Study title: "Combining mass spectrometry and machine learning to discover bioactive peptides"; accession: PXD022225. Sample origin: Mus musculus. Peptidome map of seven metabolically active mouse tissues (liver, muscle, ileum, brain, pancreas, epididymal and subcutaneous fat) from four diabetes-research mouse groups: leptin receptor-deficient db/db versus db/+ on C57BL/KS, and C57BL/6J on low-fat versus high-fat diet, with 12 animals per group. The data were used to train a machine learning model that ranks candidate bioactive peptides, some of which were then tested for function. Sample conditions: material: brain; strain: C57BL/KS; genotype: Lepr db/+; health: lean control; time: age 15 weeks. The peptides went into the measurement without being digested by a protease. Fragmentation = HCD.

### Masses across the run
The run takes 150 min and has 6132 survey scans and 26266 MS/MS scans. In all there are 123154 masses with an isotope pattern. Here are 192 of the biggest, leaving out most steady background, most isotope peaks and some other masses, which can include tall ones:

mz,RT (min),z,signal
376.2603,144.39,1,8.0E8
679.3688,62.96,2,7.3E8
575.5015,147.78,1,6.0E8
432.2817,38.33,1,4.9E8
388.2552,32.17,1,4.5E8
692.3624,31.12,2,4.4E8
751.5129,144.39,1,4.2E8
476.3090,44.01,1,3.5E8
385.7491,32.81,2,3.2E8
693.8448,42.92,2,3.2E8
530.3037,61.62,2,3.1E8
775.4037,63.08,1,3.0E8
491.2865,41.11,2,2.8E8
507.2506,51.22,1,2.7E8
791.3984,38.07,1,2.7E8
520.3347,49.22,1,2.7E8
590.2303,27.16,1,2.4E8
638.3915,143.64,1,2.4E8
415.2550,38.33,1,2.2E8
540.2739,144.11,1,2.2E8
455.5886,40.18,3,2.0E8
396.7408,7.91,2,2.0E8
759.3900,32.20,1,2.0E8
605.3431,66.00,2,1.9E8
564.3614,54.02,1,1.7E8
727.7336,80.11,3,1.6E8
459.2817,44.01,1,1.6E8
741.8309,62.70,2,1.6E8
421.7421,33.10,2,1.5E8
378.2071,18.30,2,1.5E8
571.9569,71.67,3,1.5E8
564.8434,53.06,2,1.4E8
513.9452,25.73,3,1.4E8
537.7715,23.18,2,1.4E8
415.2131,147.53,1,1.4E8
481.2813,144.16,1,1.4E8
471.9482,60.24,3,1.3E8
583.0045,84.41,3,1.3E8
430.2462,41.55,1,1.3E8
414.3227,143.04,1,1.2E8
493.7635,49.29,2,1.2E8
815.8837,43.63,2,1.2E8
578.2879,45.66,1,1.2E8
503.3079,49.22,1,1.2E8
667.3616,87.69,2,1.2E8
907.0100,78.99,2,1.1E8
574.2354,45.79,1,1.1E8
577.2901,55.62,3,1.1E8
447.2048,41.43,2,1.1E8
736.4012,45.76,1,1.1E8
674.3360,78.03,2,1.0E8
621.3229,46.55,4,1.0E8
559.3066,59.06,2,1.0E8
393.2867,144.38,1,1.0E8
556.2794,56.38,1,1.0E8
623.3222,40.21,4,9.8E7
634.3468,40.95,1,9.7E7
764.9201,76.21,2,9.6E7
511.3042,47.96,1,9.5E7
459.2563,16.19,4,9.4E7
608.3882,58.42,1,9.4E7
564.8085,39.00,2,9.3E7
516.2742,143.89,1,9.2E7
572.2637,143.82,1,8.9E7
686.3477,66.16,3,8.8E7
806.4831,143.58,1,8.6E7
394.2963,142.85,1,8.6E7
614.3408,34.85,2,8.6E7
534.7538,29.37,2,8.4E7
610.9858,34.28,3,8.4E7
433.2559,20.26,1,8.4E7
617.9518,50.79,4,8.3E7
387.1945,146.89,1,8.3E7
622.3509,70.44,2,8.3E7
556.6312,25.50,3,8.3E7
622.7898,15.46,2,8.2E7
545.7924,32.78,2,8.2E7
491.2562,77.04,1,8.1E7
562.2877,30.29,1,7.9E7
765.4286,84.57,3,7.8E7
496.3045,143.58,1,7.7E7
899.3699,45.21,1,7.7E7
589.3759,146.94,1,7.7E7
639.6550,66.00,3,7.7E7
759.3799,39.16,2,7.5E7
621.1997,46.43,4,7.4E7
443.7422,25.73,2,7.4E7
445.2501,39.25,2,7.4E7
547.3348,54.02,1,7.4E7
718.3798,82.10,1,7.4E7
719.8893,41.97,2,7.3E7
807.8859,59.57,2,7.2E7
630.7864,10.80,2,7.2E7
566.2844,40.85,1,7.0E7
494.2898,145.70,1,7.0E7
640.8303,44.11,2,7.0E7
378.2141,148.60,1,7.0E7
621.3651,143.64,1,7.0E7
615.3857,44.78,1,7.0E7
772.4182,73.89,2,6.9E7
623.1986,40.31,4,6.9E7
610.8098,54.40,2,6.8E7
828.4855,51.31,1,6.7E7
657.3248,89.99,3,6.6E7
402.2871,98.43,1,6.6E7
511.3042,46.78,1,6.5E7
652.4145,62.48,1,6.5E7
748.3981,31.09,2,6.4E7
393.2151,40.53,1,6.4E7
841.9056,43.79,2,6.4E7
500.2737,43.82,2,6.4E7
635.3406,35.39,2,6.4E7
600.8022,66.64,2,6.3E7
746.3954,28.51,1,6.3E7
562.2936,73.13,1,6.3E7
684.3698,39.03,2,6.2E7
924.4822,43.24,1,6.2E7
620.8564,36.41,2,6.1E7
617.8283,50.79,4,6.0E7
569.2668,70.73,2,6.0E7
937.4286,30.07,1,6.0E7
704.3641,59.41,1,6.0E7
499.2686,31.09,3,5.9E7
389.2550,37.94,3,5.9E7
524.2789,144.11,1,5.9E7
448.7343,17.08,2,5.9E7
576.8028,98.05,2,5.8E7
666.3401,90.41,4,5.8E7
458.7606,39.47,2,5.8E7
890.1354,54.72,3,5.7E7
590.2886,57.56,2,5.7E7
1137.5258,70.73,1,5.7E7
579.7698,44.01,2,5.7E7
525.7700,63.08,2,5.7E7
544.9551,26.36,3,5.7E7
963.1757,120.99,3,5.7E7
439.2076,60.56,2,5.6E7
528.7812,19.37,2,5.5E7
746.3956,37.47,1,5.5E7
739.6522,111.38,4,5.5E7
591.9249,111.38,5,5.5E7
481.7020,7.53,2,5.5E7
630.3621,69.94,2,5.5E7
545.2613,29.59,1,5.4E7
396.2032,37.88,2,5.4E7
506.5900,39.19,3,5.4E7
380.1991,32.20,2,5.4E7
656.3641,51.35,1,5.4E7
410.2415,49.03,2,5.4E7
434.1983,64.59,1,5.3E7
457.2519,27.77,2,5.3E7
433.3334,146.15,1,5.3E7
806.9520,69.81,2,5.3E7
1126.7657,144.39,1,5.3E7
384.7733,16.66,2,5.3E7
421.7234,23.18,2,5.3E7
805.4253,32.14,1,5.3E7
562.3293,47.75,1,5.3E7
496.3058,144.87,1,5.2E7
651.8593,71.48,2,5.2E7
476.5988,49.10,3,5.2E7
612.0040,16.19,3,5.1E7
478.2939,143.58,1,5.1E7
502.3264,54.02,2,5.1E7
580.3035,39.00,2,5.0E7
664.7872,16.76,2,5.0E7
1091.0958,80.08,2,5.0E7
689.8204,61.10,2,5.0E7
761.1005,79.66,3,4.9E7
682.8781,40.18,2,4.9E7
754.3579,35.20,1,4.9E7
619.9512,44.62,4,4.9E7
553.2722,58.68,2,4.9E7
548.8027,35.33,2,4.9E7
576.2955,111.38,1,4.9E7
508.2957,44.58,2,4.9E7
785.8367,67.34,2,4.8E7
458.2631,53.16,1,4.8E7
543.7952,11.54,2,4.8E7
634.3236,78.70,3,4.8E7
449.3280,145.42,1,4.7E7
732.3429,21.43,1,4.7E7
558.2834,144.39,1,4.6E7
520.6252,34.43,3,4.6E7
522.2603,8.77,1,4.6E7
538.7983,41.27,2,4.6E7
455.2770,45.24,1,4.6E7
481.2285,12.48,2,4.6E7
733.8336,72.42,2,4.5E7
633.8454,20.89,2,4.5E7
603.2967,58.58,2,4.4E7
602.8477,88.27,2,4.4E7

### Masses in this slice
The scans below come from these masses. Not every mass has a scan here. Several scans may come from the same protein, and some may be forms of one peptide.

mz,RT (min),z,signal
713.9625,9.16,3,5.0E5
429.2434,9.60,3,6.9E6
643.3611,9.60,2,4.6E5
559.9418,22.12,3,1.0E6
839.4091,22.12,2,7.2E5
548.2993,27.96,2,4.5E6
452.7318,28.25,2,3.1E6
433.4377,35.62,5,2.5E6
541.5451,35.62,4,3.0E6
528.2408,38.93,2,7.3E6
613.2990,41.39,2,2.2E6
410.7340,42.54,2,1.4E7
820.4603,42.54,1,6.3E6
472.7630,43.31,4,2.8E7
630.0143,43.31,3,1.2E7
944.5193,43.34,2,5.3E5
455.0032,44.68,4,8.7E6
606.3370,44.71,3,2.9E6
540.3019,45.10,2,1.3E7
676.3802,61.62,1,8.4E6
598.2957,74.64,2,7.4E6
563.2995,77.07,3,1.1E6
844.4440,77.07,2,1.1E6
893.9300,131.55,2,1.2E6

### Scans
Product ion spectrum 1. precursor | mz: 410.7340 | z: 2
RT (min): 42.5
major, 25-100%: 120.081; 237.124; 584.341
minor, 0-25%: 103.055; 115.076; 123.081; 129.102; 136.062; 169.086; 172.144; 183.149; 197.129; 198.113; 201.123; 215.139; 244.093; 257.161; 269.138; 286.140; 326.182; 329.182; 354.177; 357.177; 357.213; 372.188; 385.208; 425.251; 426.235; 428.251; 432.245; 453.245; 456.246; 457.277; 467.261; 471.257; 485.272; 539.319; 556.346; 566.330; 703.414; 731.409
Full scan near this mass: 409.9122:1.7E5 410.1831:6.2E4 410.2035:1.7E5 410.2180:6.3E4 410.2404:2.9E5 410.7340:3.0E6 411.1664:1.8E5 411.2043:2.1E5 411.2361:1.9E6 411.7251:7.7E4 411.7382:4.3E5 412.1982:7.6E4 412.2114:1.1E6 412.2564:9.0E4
Best hit: KAGDLVFA, probability 90%
Source protein: Hepatoma-derived growth factor-related protein 3 (Hdgfl3, Q9JMG7)
Peak identities: F immonium = 120.081; a2 = 172.144; y2 = 237.124; int(AGD) = 244.093; b3 = 257.161; int(GDL) = 286.140; b4-H2O = 354.177; int(AGDL) = 357.177; b4 = 372.188; int(GDLV) = 385.208; a5 = 457.277; b5-H2O = 467.261; b5 = 485.272; a6 = 556.346; b6-H2O = 566.330; b6 = 584.341; a7 = 703.414; b7 = 731.409

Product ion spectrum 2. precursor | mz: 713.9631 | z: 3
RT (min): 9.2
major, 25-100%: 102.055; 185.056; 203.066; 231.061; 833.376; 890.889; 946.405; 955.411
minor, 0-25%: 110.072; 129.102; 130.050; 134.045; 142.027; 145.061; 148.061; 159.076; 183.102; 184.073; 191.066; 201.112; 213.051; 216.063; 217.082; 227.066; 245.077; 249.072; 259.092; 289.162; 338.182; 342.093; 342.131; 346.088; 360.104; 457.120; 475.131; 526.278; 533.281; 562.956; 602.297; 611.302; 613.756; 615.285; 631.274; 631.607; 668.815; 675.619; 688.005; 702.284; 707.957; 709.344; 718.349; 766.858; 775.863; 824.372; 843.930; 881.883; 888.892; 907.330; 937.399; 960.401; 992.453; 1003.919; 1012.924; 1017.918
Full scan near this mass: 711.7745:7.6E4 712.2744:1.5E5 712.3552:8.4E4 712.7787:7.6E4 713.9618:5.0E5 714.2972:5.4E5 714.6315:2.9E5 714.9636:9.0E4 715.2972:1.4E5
Best hit: DDEDDDVDTKKQKTEEDD, probability 99%
Source protein: Prothymosin alpha (Ptma, P26350)
Peak identities: E immonium = 102.055; y1 = 134.045; a2 = 203.066; b2-H2O = 213.051; int(DT) = 217.082; int(DE-H2O) = 227.066; b2 = 231.061; int(DE) = 245.077; y2 = 249.072; int(EE) = 259.092; b3-H2O = 342.093; int(DDD) = 346.088; b3 = 360.104; b4-H2O = 457.120; b4 = 475.131; y10-H2O 2+ = 602.297; y10 2+ = 611.302; y11 2+ = 668.815; y17 3+ = 675.619; p-H2O 3+ = 707.957; y12-H2O 2+ = 709.344; y12 2+ = 718.349; y13-H2O 2+ = 766.858; y13 2+ = 775.863; y14-H2O 2+ = 824.372; y14 2+ = 833.376; b15 2+ = 881.883; y15 2+ = 890.889; b16-H2O 2+ = 937.399; b16 2+ = 946.405; y16 2+ = 955.411; y8 = 992.453; b17 2+ = 1003.919; y17 2+ = 1012.924

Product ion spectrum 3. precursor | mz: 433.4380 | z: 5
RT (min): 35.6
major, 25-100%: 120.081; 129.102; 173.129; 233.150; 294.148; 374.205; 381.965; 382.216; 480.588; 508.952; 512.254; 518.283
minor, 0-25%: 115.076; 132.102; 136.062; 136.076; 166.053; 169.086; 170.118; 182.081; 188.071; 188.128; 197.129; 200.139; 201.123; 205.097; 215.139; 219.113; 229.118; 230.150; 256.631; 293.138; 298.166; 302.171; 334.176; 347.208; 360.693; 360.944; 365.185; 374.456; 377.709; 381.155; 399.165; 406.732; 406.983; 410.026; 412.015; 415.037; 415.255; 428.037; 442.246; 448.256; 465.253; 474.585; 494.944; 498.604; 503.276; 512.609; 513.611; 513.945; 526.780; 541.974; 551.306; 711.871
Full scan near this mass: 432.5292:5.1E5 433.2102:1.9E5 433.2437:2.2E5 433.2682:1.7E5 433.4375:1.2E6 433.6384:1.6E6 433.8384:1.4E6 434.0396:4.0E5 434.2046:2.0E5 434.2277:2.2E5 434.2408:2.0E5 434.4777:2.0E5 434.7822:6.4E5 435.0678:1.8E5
Best hit: (ac)-ARPRPREYKAGDLVFAKM(ox), probability 90%
Source protein: Hepatoma-derived growth factor-related protein 3 (Hdgfl3, Q9JMG7)
Peak identities: F immonium = 120.081; Y immonium = 136.076; y1 = 166.053; y2-CH4SO = 230.150; y4 2+ = 256.631; y2 = 294.148; b5-NH3 2+ = 302.171; int(FAK) = 347.208; y3 = 365.185; b11 3+ = 442.246; y4-CH4SO = 448.256; b12 3+ = 480.588; y4 = 512.254; b13 3+ = 518.283; b14 3+ = 551.306; b12-NH3 2+ = 711.871

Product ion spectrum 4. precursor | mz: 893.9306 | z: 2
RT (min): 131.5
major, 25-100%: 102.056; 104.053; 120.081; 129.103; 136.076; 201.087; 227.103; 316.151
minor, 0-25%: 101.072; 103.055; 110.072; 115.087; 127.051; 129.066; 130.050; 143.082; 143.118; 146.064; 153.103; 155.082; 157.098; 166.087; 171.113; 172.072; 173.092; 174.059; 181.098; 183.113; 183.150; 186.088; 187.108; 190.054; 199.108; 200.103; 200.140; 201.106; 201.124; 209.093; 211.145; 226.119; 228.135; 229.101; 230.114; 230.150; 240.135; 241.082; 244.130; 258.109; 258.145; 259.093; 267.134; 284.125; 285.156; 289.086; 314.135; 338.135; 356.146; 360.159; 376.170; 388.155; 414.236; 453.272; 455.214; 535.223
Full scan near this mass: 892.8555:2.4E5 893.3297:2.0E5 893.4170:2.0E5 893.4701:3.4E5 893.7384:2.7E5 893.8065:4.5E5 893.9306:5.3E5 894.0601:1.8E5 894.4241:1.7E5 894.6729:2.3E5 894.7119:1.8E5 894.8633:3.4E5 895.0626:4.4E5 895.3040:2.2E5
Best hit: no peptide assigned

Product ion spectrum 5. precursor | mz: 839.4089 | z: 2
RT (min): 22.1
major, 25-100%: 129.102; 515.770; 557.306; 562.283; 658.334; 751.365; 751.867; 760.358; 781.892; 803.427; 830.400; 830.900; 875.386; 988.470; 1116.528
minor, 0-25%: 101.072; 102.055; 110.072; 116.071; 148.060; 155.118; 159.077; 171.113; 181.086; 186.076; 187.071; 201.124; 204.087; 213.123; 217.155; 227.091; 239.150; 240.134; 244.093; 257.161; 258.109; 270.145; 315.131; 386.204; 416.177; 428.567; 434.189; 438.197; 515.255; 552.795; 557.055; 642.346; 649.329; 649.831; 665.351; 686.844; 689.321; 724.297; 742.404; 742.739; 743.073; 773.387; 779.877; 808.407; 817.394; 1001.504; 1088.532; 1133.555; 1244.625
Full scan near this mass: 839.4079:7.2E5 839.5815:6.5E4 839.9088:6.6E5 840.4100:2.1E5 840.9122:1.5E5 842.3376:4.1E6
Best hit: DTRNTTADLQKAGEGT, probability 99%
Source protein: Hepatoma-derived growth factor-related protein 3 (Hdgfl3, Q9JMG7)
Peak identities: Q immonium = 101.072; y1-H2O = 102.055; y2-H2O = 159.077; int(AD) = 187.071; int(GEG) = 244.093; int(QK) = 257.161; int(AGE) = 258.109; int(AGEG) = 315.131; int(KAGE) = 386.204; y5-H2O = 416.177; y5 = 434.189; b8 2+ = 438.197; y6 = 562.283; b12-H2O 2+ = 649.329; b12-H2O 2+ 13C = 649.831; b12 2+ = 658.334; b13 2+ = 686.844; b6 = 689.321; b14 2+ = 751.365; b14 2+ 13C = 751.867; b7 = 760.358; b15 2+ = 779.877; y15 2+ = 781.892; y8 = 803.427; p-H2O 2+ = 830.400; p-NH3 2+ = 830.900; b8 = 875.386; b9 = 988.470; a10 = 1088.532; b10 = 1116.528; b11 = 1244.625

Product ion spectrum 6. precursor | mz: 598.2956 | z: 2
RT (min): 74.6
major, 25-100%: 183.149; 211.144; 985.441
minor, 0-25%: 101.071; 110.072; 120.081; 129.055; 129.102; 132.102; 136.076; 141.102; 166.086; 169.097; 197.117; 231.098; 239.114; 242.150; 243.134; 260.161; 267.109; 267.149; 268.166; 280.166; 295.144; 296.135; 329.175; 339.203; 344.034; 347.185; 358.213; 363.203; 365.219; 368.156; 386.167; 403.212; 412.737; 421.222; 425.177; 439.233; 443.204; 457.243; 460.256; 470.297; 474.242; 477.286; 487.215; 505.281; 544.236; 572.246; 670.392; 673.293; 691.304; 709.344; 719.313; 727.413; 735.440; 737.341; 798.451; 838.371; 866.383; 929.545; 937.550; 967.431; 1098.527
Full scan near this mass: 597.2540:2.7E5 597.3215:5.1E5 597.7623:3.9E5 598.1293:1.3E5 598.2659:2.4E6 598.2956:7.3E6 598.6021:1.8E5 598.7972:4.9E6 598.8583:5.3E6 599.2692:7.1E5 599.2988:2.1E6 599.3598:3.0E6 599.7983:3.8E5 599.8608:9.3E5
Best hit: PIFFFGTHET, probability 99%
Source protein: Hepatoma-derived growth factor-related protein 3 (Hdgfl3, Q9JMG7) (or a close relative)
Peak identities: H immonium = 110.072; F immonium = 120.081; a2 = 183.149; b2 = 211.144; y2-H2O = 231.098; int(TH) = 239.114; int(HE) = 267.109; int(FF-CO) = 267.149; int(FF) = 295.144; int(GTH) = 296.135; b3 = 358.213; y3-H2O = 368.156; y3 = 386.167; int(GTHE) = 425.177; int(FGTH) = 443.204; b8 2+ = 474.242; a4 = 477.286; y4 = 487.215; b4 = 505.281; y5 = 544.236; y6-H2O = 673.293; y6 = 691.304; y7 = 838.371; y8-H2O = 967.431; y8 = 985.441; y9 = 1098.527
Likely interfering peptide: PAVPPPPAPLQI [z=2] - y1 = 132.102; b2 = 169.097; y2 = 260.161; b3 = 268.166; b4 = 365.219; y4 = 470.297; b8 = 727.413; y7 = 735.440; y9 = 929.545; b10 = 937.550

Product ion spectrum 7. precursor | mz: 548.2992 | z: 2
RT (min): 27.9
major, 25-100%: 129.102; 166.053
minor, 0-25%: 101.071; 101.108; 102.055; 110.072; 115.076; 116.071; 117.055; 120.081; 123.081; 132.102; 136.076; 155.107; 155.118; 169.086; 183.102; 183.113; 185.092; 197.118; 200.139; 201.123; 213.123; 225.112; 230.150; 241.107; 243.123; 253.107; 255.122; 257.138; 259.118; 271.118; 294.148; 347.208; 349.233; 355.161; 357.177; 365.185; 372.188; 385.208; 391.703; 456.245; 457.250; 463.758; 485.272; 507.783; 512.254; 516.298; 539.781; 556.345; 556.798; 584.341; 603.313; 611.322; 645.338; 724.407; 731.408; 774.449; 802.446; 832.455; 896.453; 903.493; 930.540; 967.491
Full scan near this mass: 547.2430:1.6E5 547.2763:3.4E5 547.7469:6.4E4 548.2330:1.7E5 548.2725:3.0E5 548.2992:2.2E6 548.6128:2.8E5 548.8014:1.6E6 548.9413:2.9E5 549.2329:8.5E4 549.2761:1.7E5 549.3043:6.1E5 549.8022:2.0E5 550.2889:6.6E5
Compared with scan 1, the neutral mass is about 275.13 Da heavier. Shared peaks include that scan's b4, b5, b6 and b7. Moved by the same mass: that scan's y2 to 512.254 (y4 here).
Best hit: KAGDLVFAKM(ox), probability 99%
Source protein: Hepatoma-derived growth factor-related protein 3 (Hdgfl3, Q9JMG7)
Peak identities: a1 = 101.108; y1-CH4SO = 102.055; F immonium = 120.081; y1 = 166.053; b2-NH3 = 183.113; b2 = 200.139; y2-CH4SO = 230.150; y2 = 294.148; int(FAK) = 347.208; b4-NH3 = 355.161; int(AGDL) = 357.177; y3 = 365.185; b4 = 372.188; int(GDLV) = 385.208; b5 = 485.272; y4 = 512.254; p-CH4SO 2+ = 516.298; p-NH3 2+ = 539.781; a6 = 556.345; b6 = 584.341; y5 = 611.322; y6 = 724.407; b7 = 731.408; a8 = 774.449; b8 = 802.446; y8-CH4SO = 832.455; y8 = 896.453; y9-CH4SO = 903.493; b9 = 930.540; y9 = 967.491

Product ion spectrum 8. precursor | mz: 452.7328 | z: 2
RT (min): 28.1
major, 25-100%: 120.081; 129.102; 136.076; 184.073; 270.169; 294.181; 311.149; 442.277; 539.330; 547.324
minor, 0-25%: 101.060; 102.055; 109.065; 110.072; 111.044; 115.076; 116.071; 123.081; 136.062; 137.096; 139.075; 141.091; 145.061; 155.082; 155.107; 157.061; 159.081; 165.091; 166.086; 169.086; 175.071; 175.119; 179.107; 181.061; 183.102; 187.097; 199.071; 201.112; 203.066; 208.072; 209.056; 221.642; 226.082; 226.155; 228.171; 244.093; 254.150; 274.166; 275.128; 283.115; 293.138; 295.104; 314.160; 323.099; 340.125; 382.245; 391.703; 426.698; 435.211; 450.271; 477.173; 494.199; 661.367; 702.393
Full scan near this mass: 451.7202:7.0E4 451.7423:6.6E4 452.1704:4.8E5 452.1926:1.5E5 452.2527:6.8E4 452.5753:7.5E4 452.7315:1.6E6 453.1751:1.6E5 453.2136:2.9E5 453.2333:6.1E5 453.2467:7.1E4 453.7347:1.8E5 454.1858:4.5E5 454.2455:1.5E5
Best hit: ENNPGVKF, probability 99%
Source protein: Hepatoma-derived growth factor-related protein 3 (Hdgfl3, Q9JMG7)
Peak identities: a1 = 102.055; F immonium = 120.081; y1 = 166.086; b2-H2O = 226.082; b2 = 244.093; int(PGV) = 254.150; y5 2+ = 274.166; y2 = 294.181; b3-H2O = 340.125; int(PGVK) = 382.245; y4 = 450.271; b5-H2O = 494.199; y5 = 547.324; y6 = 661.367

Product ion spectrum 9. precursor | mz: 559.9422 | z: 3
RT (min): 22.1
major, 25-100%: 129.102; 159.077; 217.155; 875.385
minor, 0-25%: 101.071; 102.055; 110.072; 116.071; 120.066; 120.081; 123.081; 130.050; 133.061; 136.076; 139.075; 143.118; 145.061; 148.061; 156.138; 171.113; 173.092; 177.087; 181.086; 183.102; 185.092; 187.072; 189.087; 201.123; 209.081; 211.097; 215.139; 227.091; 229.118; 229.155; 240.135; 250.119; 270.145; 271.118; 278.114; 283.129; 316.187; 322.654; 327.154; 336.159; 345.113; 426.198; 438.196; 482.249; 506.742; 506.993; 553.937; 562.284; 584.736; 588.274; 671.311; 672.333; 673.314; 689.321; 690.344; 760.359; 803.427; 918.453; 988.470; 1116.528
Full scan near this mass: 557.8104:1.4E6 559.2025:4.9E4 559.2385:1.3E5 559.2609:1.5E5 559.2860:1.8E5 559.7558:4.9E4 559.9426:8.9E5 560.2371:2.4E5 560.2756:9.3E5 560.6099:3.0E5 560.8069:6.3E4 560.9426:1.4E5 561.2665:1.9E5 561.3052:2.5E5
Same neutral mass as scan 5, in a different charge state and at about the same time. The peaks in common include scan 5's b6, b7, b8, b8 2+, b9, b10, y6 and y8.
Best hit: DTRNTTADLQKAGEGT, probability 99%
Source protein: Hepatoma-derived growth factor-related protein 3 (Hdgfl3, Q9JMG7)
Peak identities: Q immonium = 101.071; y1-H2O = 102.055; y1 = 120.066; y2-H2O = 159.077; y2 = 177.087; a2 = 189.087; b6-H2O 2+ = 336.159; b8 2+ = 438.196; p-H2O 3+ = 553.937; y6 = 562.284; b5 = 588.274; b6-H2O = 671.311; y7-H2O = 672.333; y7-NH3 = 673.314; b6 = 689.321; y7 = 690.344; b7 = 760.359; y8 = 803.427; b8 = 875.385; y9 = 918.453; b9 = 988.470; b10 = 1116.528

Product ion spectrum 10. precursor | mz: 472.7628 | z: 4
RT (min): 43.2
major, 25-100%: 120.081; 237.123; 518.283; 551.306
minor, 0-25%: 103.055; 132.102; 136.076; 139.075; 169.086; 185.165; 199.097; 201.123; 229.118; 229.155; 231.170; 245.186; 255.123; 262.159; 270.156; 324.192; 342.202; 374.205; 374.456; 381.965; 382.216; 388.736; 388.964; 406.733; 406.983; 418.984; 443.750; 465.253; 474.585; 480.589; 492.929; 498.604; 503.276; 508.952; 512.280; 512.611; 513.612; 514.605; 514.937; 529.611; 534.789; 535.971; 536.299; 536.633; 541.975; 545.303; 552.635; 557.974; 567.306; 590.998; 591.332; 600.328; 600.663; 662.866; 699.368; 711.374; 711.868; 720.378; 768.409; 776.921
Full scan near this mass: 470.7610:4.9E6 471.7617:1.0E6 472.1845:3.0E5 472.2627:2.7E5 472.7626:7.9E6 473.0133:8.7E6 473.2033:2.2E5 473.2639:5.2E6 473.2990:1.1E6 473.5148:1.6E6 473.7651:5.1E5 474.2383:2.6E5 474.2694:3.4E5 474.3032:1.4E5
Against scan 3, the neutral mass is about 275.13 Da lighter. Shared peaks include scan 3's b12 3+, b13 3+ and b14 3+. Shifted by that mass: that scan's y4 to 237.123 (y2 here).
Best hit: (ac)-ARPRPREYKAGDLVFA, probability 99%
Source protein: Hepatoma-derived growth factor-related protein 3 (Hdgfl3, Q9JMG7)
Peak identities: F immonium = 120.081; Y immonium = 136.076; int(DL-CO) = 201.123; int(DL) = 229.118; y2 = 237.123; b4 2+ = 262.159; b2 = 270.156; b6 2+ = 388.736; b12 3+ = 480.589; b13 3+ = 518.283; b8 2+ = 534.789; b14 3+ = 551.306; b15 3+ = 600.328; b15 3+ 13C = 600.663; b11 2+ = 662.866; b12-H2O 2+ = 711.374; b12-NH3 2+ = 711.868; b12 2+ = 720.378; b13-NH3 2+ = 768.409; b13 2+ = 776.921

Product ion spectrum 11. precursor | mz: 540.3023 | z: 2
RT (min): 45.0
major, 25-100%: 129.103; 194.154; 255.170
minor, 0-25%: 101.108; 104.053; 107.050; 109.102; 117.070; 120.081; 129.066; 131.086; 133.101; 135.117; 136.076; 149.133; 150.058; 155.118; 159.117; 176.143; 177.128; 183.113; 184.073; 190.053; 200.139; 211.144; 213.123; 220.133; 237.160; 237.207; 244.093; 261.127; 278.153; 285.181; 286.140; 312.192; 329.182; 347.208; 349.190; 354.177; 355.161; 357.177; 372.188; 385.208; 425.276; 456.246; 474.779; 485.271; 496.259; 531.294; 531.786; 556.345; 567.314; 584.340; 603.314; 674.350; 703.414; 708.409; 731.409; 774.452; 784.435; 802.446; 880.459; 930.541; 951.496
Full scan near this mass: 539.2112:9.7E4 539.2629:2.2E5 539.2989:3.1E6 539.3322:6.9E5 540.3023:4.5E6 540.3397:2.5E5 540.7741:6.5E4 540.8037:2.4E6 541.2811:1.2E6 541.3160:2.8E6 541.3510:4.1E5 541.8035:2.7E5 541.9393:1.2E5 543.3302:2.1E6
Against scan 7, this peptide measures about 15.99 Da lighter. Shared peaks include scan 7's b2, b4, b5, b6, b7, b8 and b9. Shifted by that mass: scan 7's y1 to 150.058, y2 to 278.153, y3 to 349.190, y4 to 496.259, y6 to 708.409.
Best hit: KAGDLVFAKM, probability 99%
Source protein: Hepatoma-derived growth factor-related protein 3 (Hdgfl3, Q9JMG7)
Peak identities: a1 = 101.108; M immonium = 104.053; F immonium = 120.081; y1 = 150.058; b2-NH3 = 183.113; b2 = 200.139; int(AGD) = 244.093; y2-NH3 = 261.127; y2 = 278.153; int(GDL) = 286.140; int(FAK) = 347.208; y3 = 349.190; b4-H2O = 354.177; b4-NH3 = 355.161; int(AGDL) = 357.177; b4 = 372.188; int(GDLV) = 385.208; b5 = 485.271; y4 = 496.259; p-H2O 2+ = 531.294; p-NH3 2+ = 531.786; a6 = 556.345; b6-NH3 = 567.314; b6 = 584.340; a7 = 703.414; y6 = 708.409; b7 = 731.409; a8 = 774.452; b8-H2O = 784.435; b8 = 802.446; y8 = 880.459; b9 = 930.541; y9 = 951.496

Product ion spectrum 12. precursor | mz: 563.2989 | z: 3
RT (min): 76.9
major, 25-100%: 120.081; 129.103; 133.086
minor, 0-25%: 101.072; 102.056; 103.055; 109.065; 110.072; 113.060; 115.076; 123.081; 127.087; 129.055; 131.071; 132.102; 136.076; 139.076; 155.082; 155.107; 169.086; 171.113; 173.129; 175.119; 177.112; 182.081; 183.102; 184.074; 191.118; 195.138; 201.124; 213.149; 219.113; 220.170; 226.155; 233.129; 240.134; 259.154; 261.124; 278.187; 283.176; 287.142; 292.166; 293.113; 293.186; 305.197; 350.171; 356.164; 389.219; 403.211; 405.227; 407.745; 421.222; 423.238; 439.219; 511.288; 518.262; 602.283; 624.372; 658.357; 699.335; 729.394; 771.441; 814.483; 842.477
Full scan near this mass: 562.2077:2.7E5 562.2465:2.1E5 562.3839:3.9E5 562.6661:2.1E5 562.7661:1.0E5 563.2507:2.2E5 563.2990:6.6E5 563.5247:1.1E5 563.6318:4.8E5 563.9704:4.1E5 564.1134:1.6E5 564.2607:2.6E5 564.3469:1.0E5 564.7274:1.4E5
Best hit: AFLGPKDLFPYKEY, probability 99%
Source protein: Hepatoma-derived growth factor-related protein 3 (Hdgfl3, Q9JMG7)
Peak identities: E immonium = 102.056; F immonium = 120.081; int(GP-CO) = 127.087; Y immonium = 136.076; int(GP) = 155.082; int(LG) = 171.113; y1 = 182.081; a2 = 191.118; b2 = 219.113; int(PK) = 226.155; int(PY-CO) = 233.129; int(PY) = 261.124; int(GPK) = 283.176; int(YK) = 292.166; y2-H2O = 293.113; y5 2+ = 350.171; b4 = 389.219; y3 = 439.219; int(PYKE) = 518.262; y4 = 602.283; y5 = 699.335; b7 = 729.394; a8 = 814.483; b8 = 842.477

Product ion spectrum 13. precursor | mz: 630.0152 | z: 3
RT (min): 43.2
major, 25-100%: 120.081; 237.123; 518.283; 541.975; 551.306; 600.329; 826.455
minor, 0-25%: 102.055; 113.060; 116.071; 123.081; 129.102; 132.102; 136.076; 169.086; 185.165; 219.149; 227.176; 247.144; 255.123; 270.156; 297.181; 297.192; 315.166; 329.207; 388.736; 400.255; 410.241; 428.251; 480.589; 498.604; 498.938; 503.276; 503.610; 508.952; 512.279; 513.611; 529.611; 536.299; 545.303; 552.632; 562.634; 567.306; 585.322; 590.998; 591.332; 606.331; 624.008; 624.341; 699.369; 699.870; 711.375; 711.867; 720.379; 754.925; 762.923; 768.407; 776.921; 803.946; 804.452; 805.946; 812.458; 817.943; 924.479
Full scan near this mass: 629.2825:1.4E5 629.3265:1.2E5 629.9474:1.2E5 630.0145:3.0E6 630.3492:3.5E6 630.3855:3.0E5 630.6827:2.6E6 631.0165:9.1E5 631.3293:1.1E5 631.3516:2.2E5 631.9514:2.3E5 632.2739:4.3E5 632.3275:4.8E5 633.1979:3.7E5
Same neutral mass as scan 10, at another charge and at about the same time. Shared peaks include scan 10's b2, b6 2+, b12 2+, b13 2+ and y2.
Best hit: (ac)-ARPRPREYKAGDLVFA, probability 90%
Source protein: Hepatoma-derived growth factor-related protein 3 (Hdgfl3, Q9JMG7)
Peak identities: E immonium = 102.055; F immonium = 120.081; Y immonium = 136.076; y2 = 237.123; b2 = 270.156; b6 2+ = 388.736; p-H2O 3+ = 624.008; p-NH3 3+ = 624.341; b12-H2O 2+ = 711.375; b12-NH3 2+ = 711.867; b12 2+ = 720.379; b13-NH3 2+ = 768.407; b13 2+ = 776.921; b14-NH3 2+ = 817.943; b14 2+ = 826.455

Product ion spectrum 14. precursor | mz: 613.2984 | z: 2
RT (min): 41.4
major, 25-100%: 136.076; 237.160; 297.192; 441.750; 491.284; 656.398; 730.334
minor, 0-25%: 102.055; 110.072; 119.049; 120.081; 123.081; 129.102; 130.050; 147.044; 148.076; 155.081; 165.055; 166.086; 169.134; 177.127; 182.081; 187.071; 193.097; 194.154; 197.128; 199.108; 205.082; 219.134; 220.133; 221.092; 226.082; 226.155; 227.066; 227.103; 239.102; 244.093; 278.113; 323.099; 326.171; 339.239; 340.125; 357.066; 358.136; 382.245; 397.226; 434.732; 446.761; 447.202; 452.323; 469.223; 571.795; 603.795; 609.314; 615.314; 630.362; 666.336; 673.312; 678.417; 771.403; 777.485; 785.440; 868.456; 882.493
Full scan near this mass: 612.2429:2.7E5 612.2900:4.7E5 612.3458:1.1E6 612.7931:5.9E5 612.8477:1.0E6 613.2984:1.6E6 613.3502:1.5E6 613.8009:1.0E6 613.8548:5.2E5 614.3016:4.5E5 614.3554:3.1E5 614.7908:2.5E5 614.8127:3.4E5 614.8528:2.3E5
Compared with scan 8, the neutral mass is about 321.13 Da heavier. Shared peaks include scan 8's b2. Moved by the same mass, divided by the ion's charge: scan 8's y2 to 615.314 (y5 here), y4 to 771.403 (y7 here), y5 to 868.456 (y8 here), y5 2+ to 434.732 (y8 2+ here).
Best hit: ENNPGVKFTGY, probability 98%
Source protein: Hepatoma-derived growth factor-related protein 3 (Hdgfl3, Q9JMG7)
Peak identities: a1 = 102.055; F immonium = 120.081; Y immonium = 136.076; y1 = 182.081; y2-H2O = 221.092; b2-H2O = 226.082; b2-NH3 = 227.066; y2 = 239.102; b2 = 244.093; b3-H2O = 340.125; b3 = 358.136; int(PGVK) = 382.245; y8 2+ = 434.732; y5 = 615.314; int(PGVKFT) = 630.362; y7 = 771.403; y8 = 868.456

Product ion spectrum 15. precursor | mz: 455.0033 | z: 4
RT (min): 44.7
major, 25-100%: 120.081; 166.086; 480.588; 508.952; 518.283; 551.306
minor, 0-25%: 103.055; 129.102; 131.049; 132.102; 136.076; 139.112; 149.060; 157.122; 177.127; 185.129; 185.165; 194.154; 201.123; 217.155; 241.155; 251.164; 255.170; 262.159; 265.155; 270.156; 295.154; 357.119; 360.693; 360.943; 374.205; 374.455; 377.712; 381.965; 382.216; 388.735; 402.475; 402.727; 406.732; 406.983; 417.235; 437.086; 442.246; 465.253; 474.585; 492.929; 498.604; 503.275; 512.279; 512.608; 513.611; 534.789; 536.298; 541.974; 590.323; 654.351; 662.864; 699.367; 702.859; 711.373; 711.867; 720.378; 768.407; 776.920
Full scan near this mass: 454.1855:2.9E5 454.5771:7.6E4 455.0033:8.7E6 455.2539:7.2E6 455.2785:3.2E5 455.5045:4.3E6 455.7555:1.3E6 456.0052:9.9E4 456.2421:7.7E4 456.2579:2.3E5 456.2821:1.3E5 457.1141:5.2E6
Compared with scan 10, the neutral mass is about 71.04 Da lighter. The peaks in common include that scan's b6 2+, b8 2+, b11 2+, b12 2+, b12 3+, b13 2+, b13 3+ and b14 3+. Shifted by that mass: that scan's y2 to 166.086 (y1 here).
Best hit: (ac)-ARPRPREYKAGDLVF, probability 99%
Source protein: Hepatoma-derived growth factor-related protein 3 (Hdgfl3, Q9JMG7)
Peak identities: F immonium = 120.081; Y immonium = 136.076; y1 = 166.086; b4 2+ = 262.159; y2 = 265.155; b2 = 270.156; b6 2+ = 388.735; b11 3+ = 442.246; b12 3+ = 480.588; b13 3+ = 518.283; b8 2+ = 534.789; b14 3+ = 551.306; b9-NH3 2+ = 590.323; b11-NH3 2+ = 654.351; b11 2+ = 662.864; b12-H2O 2+ = 711.373; b12-NH3 2+ = 711.867; b12 2+ = 720.378; b13-NH3 2+ = 768.407; b13 2+ = 776.920

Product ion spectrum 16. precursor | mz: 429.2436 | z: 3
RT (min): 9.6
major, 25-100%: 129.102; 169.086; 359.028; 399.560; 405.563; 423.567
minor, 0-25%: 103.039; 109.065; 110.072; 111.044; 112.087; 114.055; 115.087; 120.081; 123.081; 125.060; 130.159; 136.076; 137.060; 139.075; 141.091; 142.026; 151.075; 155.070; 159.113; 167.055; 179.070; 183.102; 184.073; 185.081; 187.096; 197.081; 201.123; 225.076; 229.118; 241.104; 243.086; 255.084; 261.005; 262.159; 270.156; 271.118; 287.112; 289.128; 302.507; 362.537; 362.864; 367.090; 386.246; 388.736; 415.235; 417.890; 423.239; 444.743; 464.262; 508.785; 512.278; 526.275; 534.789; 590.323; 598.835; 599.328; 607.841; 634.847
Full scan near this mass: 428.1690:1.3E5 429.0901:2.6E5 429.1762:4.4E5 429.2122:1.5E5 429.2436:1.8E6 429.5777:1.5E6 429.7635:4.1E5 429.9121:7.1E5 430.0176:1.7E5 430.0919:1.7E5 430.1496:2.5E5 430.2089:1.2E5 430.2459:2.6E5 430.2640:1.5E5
Relative to scan 15, this peptide measures about 531.28 Da lighter. The peaks in common include scan 15's b2, b4 2+, b6 2+ and b8 2+.
Best hit: (ac)-ARPRPREYKA, probability 98%
Source protein: Hepatoma-derived growth factor-related protein 3 (Hdgfl3, Q9JMG7)
Peak identities: R-NH3 immonium = 112.087; b1 = 114.055; Y immonium = 136.076; y2-NH3 = 201.123; b4 2+ = 262.159; b2 = 270.156; b6 2+ = 388.736; p-H2O 3+ = 423.239; p-NH3 3+ = 423.567; b7-NH3 2+ = 444.743; y8 2+ = 508.785; b8-NH3 2+ = 526.275; b8 2+ = 534.789; b9-NH3 2+ = 590.323; b9 2+ = 598.835

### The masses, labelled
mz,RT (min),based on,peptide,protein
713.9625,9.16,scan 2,DDEDDDVDTKKQKTEEDD,Ptma
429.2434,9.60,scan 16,(ac)-ARPRPREYKA,Hdgfl3
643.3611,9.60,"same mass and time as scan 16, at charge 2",(ac)-ARPRPREYKA,Hdgfl3
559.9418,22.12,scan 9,DTRNTTADLQKAGEGT,Hdgfl3
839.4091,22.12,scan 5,DTRNTTADLQKAGEGT,Hdgfl3
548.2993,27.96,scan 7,KAGDLVFAKM(ox),Hdgfl3
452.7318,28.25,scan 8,ENNPGVKF,Hdgfl3
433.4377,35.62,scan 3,(ac)-ARPRPREYKAGDLVFAKM(ox),Hdgfl3
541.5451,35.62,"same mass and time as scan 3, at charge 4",(ac)-ARPRPREYKAGDLVFAKM(ox),Hdgfl3
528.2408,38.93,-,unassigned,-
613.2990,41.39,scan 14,ENNPGVKFTGY,Hdgfl3
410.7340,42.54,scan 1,KAGDLVFA,Hdgfl3
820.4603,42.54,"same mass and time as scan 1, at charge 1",KAGDLVFA,Hdgfl3
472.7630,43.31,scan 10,(ac)-ARPRPREYKAGDLVFA,Hdgfl3
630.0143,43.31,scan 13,(ac)-ARPRPREYKAGDLVFA,Hdgfl3
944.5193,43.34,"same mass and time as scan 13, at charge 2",(ac)-ARPRPREYKAGDLVFA,Hdgfl3
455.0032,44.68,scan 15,(ac)-ARPRPREYKAGDLVF,Hdgfl3
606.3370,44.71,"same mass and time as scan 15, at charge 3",(ac)-ARPRPREYKAGDLVF,Hdgfl3
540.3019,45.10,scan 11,KAGDLVFAKM,Hdgfl3
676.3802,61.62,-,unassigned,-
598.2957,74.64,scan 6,PIFFFGTHET,Hdgfl3 (or a close relative)
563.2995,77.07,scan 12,AFLGPKDLFPYKEY,Hdgfl3
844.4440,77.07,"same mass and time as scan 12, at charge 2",AFLGPKDLFPYKEY,Hdgfl3
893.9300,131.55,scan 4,unassigned,-

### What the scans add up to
- Scans 1, 3, 5, 6, 7, 8, 9, 10, 11, 12, 13, 14, 15 and 16: 11 peptides of Hepatoma-derived growth factor-related protein 3 (Hdgfl3, Q9JMG7). These scans cover residues 2-19, 45-68, 89-99 and 187-202 of its 202 residues. 1 of the peptides could also come from a close relative.